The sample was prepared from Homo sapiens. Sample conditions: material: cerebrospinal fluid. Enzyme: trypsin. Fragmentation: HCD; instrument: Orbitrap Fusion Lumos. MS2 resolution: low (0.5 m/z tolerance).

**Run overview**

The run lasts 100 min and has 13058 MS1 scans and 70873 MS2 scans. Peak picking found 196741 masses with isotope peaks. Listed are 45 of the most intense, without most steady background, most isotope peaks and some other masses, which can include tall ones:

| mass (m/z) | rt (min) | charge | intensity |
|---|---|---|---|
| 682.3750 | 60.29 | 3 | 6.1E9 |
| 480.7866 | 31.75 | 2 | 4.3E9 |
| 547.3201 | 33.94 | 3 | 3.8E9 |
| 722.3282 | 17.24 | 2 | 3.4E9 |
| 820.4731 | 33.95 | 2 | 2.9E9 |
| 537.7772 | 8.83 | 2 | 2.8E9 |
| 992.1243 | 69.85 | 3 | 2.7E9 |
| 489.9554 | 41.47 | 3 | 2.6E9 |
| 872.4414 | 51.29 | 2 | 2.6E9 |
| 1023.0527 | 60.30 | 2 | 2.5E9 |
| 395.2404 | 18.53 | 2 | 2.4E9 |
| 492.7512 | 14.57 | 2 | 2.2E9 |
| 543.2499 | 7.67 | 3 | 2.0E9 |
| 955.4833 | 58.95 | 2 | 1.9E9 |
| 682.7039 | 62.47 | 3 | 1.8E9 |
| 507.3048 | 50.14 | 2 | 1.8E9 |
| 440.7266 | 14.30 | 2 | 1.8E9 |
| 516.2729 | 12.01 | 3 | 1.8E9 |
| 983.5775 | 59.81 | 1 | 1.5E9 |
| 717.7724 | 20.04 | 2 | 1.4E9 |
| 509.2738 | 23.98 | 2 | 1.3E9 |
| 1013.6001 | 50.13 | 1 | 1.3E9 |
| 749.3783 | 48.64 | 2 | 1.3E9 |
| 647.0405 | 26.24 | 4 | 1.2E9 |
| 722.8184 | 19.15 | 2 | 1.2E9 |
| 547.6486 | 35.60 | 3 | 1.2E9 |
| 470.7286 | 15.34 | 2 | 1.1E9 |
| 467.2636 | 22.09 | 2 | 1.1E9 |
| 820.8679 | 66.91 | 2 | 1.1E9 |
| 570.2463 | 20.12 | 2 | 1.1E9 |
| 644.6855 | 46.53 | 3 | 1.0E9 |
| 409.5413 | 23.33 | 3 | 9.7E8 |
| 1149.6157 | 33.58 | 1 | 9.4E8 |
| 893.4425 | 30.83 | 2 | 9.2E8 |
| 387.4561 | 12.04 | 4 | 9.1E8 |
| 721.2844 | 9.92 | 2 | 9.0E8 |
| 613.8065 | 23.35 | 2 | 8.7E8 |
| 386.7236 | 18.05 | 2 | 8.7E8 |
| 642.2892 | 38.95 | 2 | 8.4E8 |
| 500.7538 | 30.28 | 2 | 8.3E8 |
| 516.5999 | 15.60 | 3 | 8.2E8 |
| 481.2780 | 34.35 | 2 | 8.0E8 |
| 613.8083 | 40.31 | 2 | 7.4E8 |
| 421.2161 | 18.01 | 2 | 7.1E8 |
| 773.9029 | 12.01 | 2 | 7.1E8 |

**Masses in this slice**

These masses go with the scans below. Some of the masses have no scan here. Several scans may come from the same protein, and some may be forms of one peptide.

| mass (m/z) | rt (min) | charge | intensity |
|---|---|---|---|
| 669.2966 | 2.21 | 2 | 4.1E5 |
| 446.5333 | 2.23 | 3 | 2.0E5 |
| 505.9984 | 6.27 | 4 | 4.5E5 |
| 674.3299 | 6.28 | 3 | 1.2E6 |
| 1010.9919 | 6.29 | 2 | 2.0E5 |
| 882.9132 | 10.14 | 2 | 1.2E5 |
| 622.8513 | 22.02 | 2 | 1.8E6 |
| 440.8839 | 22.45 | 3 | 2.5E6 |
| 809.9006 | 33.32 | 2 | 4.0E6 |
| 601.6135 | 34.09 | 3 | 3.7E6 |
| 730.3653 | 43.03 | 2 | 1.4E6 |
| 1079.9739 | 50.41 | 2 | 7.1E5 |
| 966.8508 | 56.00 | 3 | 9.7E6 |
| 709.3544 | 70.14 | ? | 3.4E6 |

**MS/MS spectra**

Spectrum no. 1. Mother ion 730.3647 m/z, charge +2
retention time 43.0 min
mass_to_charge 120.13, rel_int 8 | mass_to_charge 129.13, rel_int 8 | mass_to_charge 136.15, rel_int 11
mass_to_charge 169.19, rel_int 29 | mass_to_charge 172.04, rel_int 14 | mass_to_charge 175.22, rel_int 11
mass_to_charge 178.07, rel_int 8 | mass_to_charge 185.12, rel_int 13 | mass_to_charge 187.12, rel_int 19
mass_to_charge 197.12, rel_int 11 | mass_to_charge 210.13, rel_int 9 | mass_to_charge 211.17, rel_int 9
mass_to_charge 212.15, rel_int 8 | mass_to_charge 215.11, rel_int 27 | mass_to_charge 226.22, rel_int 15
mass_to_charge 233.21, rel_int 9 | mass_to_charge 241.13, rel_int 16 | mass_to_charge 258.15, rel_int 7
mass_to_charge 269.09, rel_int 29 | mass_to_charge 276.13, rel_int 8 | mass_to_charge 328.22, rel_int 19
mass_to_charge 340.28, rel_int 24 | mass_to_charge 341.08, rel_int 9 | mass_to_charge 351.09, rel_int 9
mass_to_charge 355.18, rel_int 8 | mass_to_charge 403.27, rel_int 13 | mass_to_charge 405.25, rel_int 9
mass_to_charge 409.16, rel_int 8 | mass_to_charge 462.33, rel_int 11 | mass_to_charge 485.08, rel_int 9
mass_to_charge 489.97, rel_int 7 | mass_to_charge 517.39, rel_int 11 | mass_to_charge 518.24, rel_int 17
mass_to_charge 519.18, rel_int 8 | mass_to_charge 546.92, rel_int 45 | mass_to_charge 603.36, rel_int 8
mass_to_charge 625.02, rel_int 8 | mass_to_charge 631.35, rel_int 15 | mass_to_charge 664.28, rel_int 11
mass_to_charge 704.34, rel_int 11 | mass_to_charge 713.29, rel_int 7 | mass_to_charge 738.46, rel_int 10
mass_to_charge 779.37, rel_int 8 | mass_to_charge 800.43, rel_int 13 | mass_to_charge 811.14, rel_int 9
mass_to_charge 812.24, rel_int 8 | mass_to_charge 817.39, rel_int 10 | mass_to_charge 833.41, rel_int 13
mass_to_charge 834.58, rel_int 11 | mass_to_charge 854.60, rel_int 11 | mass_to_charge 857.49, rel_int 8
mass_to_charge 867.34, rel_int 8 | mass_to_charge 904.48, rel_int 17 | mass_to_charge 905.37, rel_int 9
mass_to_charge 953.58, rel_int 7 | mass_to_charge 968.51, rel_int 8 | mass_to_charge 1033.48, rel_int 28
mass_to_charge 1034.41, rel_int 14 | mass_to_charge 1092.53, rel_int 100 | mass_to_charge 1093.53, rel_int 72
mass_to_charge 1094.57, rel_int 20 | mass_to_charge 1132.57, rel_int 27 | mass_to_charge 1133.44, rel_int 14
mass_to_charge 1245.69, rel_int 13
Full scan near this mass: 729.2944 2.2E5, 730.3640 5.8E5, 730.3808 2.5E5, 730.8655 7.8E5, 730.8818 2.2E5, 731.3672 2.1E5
Candidate sequences:
1) GNPVPQQ(+0.98)YLWEK: 0.80
2) GNPVPQ(+0.98)QYLWEK: 0.15
These differ only in where the modification sits.
Source protein: Cell adhesion molecule 3 (CADM3, Q8N126)
Peak assignments under the best match:
mz,ion
276.13,y2
462.33,y3
738.46,y5
1092.53,y8
546.92,y8++
172.04,b2
269.09,b3
129.13,y1-H2O
258.15,y2-H2O
351.09,b4-NH3
704.34,b7-H2O
241.13,a3
340.28,a4
857.49,a8
136.15,imm Y
1093.53,y8 13C

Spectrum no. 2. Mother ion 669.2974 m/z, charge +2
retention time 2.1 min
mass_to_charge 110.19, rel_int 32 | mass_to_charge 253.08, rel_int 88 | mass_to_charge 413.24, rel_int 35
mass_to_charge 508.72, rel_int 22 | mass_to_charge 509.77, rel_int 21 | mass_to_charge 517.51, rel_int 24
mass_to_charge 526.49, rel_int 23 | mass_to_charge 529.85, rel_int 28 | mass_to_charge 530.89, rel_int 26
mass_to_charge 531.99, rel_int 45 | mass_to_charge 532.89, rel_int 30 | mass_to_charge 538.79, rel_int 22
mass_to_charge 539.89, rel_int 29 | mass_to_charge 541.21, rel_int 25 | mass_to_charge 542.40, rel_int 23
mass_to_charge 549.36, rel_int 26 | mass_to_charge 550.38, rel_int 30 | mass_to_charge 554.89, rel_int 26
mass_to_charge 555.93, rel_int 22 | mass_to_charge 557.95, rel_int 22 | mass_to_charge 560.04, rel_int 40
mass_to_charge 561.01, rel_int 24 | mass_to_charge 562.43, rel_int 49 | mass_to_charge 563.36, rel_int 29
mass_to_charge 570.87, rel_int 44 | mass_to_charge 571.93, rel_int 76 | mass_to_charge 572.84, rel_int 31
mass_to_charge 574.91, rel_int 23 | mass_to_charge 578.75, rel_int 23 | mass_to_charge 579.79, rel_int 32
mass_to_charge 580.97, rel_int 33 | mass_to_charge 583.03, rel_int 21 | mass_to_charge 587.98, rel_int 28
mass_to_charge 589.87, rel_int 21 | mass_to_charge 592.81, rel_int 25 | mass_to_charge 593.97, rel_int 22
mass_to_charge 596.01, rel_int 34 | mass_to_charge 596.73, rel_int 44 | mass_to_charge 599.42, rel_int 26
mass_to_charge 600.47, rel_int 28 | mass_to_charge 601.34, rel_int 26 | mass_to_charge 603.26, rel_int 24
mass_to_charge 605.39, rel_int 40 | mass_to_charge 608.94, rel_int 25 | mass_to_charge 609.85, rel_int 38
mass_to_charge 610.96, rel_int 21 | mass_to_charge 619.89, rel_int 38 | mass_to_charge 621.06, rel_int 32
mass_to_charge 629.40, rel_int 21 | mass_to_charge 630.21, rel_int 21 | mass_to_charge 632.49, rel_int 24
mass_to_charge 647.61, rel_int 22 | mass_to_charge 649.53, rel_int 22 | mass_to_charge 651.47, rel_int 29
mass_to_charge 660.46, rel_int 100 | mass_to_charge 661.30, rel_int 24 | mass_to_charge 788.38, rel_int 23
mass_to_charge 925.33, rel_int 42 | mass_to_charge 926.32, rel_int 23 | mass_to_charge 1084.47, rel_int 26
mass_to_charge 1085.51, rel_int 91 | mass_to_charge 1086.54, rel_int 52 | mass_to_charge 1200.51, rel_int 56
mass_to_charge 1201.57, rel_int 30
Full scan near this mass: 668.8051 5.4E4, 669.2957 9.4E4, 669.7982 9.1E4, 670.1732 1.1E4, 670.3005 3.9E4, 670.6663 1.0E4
Candidate sequences:
1) HDSGYEVHHQ(+0.98)K: 0.90
Source protein: Amyloid-beta precursor protein (APP, P05067)
Peak assignments:
mz,ion
413.24,y3
550.38,y4
1085.51,y9
1200.51,y10
253.08,b2
788.38,b7
925.33,b8
660.46,parent-H2O++
926.32,b8 13C
1086.54,y9 13C
1201.57,y10 13C

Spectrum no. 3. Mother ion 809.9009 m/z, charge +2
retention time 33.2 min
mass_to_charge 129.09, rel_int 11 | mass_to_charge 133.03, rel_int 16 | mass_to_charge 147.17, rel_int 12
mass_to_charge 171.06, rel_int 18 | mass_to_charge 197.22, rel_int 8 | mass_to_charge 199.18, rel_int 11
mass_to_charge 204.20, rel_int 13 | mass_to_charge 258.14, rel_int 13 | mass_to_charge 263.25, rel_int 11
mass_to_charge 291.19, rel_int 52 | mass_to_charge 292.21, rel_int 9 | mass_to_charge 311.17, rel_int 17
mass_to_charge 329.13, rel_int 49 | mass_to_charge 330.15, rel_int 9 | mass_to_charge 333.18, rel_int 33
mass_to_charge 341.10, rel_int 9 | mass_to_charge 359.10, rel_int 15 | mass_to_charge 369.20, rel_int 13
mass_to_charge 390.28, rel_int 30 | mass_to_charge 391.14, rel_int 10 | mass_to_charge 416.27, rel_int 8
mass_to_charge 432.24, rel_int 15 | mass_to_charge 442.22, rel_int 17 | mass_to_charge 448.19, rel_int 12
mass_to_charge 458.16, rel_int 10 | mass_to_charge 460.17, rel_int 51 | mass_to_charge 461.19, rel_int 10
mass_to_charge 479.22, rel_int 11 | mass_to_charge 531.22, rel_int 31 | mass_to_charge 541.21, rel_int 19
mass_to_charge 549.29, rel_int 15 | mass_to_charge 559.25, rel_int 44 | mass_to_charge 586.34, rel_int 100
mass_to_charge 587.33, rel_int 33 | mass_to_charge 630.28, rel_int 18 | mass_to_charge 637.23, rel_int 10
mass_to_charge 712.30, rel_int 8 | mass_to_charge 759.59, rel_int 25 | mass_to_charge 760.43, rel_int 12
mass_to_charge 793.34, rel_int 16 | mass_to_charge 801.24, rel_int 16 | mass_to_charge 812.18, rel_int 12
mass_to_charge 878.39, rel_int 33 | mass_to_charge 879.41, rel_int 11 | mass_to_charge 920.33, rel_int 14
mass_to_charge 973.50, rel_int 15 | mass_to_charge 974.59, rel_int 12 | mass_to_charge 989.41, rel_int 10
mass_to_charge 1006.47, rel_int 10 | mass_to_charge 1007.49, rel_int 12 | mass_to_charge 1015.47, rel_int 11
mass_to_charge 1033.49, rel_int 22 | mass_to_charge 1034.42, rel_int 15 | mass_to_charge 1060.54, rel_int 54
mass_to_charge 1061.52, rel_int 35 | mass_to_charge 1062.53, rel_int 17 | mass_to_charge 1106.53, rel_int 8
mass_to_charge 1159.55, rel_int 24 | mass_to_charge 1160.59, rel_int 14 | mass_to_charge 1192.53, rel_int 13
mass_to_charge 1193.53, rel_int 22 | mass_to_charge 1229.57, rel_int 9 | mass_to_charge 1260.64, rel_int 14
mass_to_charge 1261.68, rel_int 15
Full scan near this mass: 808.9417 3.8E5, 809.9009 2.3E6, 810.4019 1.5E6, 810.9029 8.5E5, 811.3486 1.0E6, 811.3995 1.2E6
Candidate sequences:
1) TPC(+57.02)TVSC(+57.02)NIPVVSGK: 0.99
Source protein: Fibrinogen beta chain (FGB, P02675)
Peak assignments:
mz,ion
147.17,y1
204.20,y2
291.19,y3
390.28,y4
586.34,y6
973.50,y9
1060.54,y10
1159.55,y11
1260.64,y12
759.59,y14++
199.18,b2
359.10,b3
460.17,b4
559.25,b5
920.33,b8
1033.49,b9
1229.57,b11
129.09,y1-H2O
341.10,b3-H2O
442.22,b4-H2O
541.21,b5-H2O
1015.47,b9-H2O
171.06,a2
432.24,a4
531.22,a5 or y10++
391.14,y4 13C
461.19,b4 13C
587.33,y6 13C
974.59,y9 13C
1034.42,b9 13C
1061.52,y10 13C
1160.59,y11 13C

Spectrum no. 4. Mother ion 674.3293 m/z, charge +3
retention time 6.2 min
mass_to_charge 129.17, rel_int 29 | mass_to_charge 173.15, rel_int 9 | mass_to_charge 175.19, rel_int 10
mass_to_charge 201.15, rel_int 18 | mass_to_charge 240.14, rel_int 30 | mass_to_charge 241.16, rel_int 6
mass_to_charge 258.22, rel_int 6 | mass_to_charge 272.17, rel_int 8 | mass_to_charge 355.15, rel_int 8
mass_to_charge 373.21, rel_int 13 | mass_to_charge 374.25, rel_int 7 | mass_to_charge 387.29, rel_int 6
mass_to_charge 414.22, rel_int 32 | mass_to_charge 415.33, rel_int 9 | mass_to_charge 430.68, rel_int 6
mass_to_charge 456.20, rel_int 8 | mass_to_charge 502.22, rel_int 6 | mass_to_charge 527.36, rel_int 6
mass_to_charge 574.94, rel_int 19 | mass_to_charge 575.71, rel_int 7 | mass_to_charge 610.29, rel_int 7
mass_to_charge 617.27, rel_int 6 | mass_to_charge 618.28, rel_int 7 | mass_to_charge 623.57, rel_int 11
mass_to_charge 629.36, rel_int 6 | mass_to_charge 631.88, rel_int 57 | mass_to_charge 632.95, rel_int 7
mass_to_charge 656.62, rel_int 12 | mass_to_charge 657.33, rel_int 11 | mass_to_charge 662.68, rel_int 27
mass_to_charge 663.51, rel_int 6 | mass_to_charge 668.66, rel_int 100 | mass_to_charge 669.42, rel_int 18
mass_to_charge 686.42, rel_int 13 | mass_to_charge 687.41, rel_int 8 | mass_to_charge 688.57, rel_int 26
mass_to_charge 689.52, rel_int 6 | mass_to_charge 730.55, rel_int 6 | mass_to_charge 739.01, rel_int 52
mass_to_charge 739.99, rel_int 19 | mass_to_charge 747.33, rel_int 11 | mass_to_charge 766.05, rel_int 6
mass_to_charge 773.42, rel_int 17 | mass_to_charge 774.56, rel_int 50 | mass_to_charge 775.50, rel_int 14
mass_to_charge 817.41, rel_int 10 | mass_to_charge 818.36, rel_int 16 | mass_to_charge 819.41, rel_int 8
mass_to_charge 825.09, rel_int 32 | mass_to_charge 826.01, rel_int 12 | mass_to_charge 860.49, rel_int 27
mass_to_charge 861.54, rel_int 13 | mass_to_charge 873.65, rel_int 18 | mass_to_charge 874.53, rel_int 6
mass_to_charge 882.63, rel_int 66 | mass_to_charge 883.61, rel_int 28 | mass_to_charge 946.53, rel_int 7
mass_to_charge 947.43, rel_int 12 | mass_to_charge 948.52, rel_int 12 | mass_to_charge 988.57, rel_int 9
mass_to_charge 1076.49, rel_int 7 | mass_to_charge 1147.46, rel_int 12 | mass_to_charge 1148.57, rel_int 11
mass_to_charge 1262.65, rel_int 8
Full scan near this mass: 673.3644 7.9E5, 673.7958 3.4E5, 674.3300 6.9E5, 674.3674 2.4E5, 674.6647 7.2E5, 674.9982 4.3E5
Candidate sequences:
1) EKDTATLNC(+57.02)QSSGSKPAAR: 0.99
Source protein: Cell adhesion molecule 3 (CADM3, Q8N126)
Peak assignments:
mz,ion
175.19,y1
414.22,y4
629.36,y6
686.42,y7
773.42,y8
387.29,y8++
860.49,y9
430.68,y9++
988.57,y10
574.94,y11++
1262.65,y12
631.88,y12++
688.57,y13++
739.01,y14++
774.56,y15++
825.09,y16++
882.63,y17++
946.53,y18++
258.22,b2
373.21,b3
240.14,b2-H2O
355.15,b3-H2O
456.20,b4-H2O
527.36,b5-H2O
873.65,y17-H2O++ or b8
415.33,y4 13C
687.41,y7 13C
861.54,y9 13C

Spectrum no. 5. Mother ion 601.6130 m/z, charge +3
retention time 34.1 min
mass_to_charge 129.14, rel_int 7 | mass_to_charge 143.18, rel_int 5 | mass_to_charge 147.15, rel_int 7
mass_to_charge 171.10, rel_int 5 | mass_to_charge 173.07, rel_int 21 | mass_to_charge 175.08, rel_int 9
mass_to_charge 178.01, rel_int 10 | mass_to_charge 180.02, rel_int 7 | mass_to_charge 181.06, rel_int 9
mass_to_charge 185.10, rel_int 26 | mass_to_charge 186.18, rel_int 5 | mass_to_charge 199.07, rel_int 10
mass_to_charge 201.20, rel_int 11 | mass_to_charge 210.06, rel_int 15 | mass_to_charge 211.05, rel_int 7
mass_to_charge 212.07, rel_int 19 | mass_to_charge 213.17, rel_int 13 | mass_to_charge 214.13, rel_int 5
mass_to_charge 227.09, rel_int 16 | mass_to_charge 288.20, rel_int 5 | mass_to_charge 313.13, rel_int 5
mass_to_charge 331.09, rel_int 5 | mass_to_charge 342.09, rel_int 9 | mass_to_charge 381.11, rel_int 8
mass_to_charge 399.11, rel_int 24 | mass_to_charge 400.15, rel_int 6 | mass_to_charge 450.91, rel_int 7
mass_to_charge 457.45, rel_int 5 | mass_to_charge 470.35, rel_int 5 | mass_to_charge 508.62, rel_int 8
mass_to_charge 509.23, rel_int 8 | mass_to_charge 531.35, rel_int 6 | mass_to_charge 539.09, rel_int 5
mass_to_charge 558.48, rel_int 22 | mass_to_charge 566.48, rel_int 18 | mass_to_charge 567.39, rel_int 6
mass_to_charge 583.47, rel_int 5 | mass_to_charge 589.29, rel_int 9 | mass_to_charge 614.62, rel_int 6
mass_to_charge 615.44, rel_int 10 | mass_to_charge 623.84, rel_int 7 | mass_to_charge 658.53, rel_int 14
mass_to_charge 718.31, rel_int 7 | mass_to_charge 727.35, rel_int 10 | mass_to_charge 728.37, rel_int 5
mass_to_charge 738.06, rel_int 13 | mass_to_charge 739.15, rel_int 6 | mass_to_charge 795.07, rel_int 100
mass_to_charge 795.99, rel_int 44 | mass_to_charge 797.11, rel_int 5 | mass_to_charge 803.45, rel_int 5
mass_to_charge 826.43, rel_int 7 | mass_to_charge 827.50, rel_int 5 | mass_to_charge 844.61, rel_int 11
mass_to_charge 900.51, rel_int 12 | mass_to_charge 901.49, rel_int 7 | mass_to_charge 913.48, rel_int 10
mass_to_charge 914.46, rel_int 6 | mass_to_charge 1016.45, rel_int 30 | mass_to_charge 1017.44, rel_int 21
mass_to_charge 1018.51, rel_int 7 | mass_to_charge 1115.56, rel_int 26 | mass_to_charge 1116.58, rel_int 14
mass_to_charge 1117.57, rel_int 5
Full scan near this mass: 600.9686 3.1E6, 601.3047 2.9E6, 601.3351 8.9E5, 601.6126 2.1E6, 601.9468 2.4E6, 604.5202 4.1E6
Candidate sequences:
1) EDDGASIVCSVNHESLK: 0.99
Source protein: Cell adhesion molecule 3 (CADM3, Q8N126)
Peak assignments:
mz,ion
147.15,y1
727.35,y6
826.43,y7
913.48,y8
1016.45,y9
1115.56,y10
558.48,y10++
658.53,y12++
129.14,y1-H2O
227.09,b2-H2O
342.09,b3-H2O
399.11,b4-H2O
400.15,b4-H2O 13C
728.37,y6 13C
914.46,y8 13C
1017.44,y9 13C
1116.58,y10 13C

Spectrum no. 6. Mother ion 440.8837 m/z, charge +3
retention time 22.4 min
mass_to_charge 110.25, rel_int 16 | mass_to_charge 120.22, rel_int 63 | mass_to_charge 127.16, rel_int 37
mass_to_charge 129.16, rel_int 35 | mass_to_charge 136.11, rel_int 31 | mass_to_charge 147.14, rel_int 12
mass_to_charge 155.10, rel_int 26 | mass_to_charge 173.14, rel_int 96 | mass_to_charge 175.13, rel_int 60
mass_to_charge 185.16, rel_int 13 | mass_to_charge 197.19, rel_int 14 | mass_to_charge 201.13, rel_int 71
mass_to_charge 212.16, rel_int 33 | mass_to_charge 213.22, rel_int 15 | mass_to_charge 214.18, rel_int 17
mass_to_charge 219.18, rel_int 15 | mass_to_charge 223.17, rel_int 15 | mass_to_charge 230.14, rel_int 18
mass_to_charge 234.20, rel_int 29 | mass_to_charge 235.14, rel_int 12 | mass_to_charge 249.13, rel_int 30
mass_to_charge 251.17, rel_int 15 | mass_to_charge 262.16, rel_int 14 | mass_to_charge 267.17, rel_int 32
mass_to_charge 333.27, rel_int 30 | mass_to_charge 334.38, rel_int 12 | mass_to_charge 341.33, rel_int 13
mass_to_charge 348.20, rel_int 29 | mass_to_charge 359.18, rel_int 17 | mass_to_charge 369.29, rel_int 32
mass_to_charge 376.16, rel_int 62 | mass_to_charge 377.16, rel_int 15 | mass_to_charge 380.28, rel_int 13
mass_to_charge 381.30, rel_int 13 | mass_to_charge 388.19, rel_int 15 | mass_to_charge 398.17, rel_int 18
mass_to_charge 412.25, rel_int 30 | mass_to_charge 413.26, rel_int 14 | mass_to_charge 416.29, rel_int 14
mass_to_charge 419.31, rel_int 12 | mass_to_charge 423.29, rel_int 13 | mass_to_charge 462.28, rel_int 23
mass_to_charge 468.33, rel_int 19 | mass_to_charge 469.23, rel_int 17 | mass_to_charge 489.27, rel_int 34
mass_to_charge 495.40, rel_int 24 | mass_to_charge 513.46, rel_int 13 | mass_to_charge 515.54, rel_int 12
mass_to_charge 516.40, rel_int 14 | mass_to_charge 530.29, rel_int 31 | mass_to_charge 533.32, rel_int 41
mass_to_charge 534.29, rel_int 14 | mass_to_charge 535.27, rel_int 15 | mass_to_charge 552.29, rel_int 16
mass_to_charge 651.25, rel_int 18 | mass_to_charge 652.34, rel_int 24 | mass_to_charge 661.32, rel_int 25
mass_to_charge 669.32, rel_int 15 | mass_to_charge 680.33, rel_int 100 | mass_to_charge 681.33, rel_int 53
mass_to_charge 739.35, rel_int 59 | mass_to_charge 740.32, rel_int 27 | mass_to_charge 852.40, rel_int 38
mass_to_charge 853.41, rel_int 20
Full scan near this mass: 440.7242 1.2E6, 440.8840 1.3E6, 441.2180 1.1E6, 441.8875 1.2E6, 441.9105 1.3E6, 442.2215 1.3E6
Candidate sequences:
1) AMQ(+0.98)HISYLNSR: 0.95
Source protein: Calsyntenin-1 (CLSTN1, O94985)
Peak assignments:
mz,ion
175.13,y1
262.16,y2
376.16,y3
489.27,y4
652.34,y5
739.35,y6
852.40,y7
495.40,y8++
669.32,b6
530.29,b9++
359.18,y3-NH3
651.25,b6-H2O
136.11,imm Y
377.16,y3 13C
740.32,y6 13C
853.41,y7 13C

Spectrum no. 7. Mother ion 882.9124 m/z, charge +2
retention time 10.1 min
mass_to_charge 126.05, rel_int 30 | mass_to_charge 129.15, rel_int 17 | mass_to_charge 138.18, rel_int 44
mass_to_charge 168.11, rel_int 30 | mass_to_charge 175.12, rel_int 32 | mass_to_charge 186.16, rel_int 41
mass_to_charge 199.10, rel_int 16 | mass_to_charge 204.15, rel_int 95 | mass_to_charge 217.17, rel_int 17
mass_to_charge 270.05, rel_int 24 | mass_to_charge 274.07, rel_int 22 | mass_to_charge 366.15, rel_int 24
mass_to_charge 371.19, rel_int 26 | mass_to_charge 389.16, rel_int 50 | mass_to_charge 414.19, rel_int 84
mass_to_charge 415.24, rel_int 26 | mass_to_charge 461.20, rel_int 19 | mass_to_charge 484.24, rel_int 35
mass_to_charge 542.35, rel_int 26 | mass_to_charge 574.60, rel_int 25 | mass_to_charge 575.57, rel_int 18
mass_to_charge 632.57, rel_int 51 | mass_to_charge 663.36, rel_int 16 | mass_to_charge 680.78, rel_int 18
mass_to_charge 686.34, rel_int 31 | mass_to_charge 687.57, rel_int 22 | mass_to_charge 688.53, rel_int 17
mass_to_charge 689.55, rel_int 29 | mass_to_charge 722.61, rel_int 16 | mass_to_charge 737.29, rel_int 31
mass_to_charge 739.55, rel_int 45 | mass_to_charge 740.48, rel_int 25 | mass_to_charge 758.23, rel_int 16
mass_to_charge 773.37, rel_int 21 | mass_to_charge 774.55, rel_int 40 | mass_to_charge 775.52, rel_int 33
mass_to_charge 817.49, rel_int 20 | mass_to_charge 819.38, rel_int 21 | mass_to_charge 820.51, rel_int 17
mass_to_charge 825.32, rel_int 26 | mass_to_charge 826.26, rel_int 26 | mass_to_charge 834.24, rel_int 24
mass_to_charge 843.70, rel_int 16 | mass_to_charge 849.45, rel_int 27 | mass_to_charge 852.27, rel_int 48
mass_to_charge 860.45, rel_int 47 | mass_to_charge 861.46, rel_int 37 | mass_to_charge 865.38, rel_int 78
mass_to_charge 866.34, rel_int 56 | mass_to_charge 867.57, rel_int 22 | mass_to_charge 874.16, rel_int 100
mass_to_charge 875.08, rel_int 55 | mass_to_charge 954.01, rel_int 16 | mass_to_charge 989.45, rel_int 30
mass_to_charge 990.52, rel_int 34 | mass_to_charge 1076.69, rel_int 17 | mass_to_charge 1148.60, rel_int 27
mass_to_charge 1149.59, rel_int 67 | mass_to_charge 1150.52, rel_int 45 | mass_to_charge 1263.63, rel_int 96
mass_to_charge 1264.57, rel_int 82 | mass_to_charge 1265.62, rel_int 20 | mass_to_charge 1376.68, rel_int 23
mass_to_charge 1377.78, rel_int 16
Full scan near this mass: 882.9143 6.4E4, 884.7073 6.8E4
Relative to scan 4, the neutral mass is about 256.16 Da lighter. Recurring here: that scan's y1, y4, y7, y8, y9 and y16++.
Candidate sequences:
1) DTATLNC(+57.02)Q(+0.98)SSGSKPAAR: 0.95
Source protein: Cell adhesion molecule 3 (CADM3, Q8N126)
Peak assignments:
mz,ion
175.12,y1
414.19,y4
542.35,y5
686.34,y7
773.37,y8
860.45,y9
989.45,y10
1149.59,y11
1263.63,y12
632.57,y12++
1376.68,y13
739.55,y14++
825.32,y16++
217.17,b2
389.16,b4
199.10,b2-H2O
270.05,b3-H2O
371.19,b4-H2O
484.24,b5-H2O
758.23,b7-H2O
874.16,parent-H2O++
415.24,y4 13C
1150.52,y11 13C
1264.57,y12 13C
1377.78,y13 13C

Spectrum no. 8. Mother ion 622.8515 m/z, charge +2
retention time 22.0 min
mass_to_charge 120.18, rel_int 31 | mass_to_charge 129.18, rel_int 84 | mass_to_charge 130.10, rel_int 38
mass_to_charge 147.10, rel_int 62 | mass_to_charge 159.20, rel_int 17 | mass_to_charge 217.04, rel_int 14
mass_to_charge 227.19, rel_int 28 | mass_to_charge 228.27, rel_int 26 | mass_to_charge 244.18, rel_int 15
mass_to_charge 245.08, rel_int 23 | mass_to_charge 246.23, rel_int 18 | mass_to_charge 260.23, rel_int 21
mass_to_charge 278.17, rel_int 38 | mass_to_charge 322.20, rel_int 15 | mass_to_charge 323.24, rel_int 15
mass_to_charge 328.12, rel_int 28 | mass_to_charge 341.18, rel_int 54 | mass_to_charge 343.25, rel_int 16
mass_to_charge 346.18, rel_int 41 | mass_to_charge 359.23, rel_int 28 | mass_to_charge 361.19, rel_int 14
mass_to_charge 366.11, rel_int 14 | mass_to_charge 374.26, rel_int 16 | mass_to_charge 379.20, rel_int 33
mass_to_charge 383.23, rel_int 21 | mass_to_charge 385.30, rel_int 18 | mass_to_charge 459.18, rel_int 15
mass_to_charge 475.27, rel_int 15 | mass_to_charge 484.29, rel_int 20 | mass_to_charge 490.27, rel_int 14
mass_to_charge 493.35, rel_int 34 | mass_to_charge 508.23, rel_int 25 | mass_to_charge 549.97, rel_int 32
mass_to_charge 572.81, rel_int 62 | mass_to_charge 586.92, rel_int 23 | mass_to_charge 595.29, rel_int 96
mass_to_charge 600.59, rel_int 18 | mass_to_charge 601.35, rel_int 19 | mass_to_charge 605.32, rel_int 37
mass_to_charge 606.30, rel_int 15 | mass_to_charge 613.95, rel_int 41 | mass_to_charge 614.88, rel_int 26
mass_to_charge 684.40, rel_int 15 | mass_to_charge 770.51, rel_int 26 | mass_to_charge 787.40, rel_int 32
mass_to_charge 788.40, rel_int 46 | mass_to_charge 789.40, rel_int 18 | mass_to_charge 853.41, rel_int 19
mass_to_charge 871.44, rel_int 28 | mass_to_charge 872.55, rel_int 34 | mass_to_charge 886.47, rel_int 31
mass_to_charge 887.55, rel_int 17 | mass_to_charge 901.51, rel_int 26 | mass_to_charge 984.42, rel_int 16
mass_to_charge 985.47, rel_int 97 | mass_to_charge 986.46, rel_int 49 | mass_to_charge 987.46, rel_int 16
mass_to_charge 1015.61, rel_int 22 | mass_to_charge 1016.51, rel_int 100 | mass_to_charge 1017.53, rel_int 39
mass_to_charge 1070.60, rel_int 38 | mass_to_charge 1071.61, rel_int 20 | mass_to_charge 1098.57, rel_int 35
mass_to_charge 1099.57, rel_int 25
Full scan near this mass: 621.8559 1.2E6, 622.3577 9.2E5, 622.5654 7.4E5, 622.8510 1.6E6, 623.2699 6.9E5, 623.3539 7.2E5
Candidate sequences:
1) TTRPGSGLTNIK: 0.99
Source protein: Amyloid-beta precursor protein (APP, P05067)
Peak assignments:
mz,ion
147.10,y1
260.23,y2
374.26,y3
475.27,y4
323.24,y6++
789.40,y8
886.47,y9
572.81,y11++
359.23,b3
770.51,b8
871.44,b9
985.47,b10
493.35,b10++
1098.57,b11
549.97,b11++
129.18,y1-H2O
341.18,b3-H2O
853.41,b9-H2O
613.95,parent-H2O++
887.55,y9 13C
986.46,b10 13C
1099.57,b11 13C

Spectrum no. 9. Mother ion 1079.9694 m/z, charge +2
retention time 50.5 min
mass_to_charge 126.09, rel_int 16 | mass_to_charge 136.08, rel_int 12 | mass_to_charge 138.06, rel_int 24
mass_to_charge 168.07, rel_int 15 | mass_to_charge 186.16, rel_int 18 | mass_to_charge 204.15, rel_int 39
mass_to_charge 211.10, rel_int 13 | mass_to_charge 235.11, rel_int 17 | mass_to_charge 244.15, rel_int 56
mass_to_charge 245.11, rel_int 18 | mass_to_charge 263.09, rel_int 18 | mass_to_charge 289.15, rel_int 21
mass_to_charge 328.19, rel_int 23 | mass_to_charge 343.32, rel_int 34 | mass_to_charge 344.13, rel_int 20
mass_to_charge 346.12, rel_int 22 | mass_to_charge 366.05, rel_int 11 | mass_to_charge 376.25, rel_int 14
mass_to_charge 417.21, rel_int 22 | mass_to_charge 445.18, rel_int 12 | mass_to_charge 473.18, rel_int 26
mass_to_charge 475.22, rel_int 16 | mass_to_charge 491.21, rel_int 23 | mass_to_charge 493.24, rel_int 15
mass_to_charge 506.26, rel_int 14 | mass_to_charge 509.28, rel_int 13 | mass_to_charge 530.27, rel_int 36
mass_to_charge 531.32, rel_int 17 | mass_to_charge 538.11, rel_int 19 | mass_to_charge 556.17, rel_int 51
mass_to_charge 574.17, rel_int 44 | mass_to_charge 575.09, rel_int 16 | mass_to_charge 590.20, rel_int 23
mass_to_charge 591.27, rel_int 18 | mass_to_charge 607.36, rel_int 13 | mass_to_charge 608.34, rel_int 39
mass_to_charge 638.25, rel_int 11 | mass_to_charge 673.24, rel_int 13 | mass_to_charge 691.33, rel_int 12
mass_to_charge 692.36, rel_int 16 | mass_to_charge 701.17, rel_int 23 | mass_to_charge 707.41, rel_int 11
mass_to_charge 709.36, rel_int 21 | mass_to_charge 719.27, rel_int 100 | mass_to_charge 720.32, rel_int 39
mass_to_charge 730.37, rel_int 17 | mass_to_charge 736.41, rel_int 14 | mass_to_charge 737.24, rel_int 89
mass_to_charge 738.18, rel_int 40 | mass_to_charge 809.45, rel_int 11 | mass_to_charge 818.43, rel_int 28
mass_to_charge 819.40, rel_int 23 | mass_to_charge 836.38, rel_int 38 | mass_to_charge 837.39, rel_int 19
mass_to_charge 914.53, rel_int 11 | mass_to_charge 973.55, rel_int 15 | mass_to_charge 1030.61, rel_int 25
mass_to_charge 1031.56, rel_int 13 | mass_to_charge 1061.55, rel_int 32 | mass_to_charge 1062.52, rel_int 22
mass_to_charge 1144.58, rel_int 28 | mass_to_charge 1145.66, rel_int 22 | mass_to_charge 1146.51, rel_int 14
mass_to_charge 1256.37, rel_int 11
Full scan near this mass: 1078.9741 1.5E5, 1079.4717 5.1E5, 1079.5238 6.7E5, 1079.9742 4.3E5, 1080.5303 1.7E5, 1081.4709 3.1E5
Candidate sequences:
1) VYC(+57.02)DMNTEN(+0.98)GGWTVIQNR with an M+1 precursor: 0.40
Source protein: Fibrinogen beta chain (FGB, P02675), if the peptide is right
Peak assignments:
mz,ion
289.15,y2
417.21,y3
530.27,y4
730.37,y6
973.55,y8
1030.61,y9
263.09,b2
538.11,b4
235.11,a2
136.08,imm Y
531.32,y4 13C
1031.56,y9 13C

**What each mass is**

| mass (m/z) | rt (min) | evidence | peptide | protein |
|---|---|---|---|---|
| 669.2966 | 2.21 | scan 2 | HDSGYEVHHQ(+0.98)K | APP |
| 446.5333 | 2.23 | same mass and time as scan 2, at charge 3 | HDSGYEVHHQ(+0.98)K | APP |
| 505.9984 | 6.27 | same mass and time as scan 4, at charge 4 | EKDTATLNC(+57.02)QSSGSKPAAR | CADM3 |
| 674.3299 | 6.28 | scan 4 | EKDTATLNC(+57.02)QSSGSKPAAR | CADM3 |
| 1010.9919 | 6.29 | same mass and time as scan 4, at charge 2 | EKDTATLNC(+57.02)QSSGSKPAAR | CADM3 |
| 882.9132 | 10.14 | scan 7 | DTATLNC(+57.02)Q(+0.98)SSGSKPAAR | CADM3 |
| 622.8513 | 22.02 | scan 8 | TTRPGSGLTNIK | APP |
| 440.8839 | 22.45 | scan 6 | AMQ(+0.98)HISYLNSR | CLSTN1 |
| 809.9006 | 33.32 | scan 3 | TPC(+57.02)TVSC(+57.02)NIPVVSGK | FGB |
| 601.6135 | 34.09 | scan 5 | EDDGASIVCSVNHESLK | CADM3 |
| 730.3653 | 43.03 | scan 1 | GNPVPQQ(+0.98)YLWEK (site uncertain) | CADM3 |
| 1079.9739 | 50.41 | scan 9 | VYC(+57.02)DMNTEN(+0.98)GGWTVIQNR with an M+1 precursor (only a guess) | FGB, if the peptide is right |
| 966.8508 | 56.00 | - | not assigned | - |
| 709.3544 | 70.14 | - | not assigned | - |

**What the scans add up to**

- Scans 1, 4, 5 and 7: 4 peptides of Cell adhesion molecule 3 (CADM3, Q8N126). These scans cover residues 144-162, 201-217 and 258-269 of its 398 residues.
- Scans 2 and 8: 2 peptides of Amyloid-beta precursor protein (APP, P05067). These scans cover residues 651-662 and 677-687 of its 770 residues.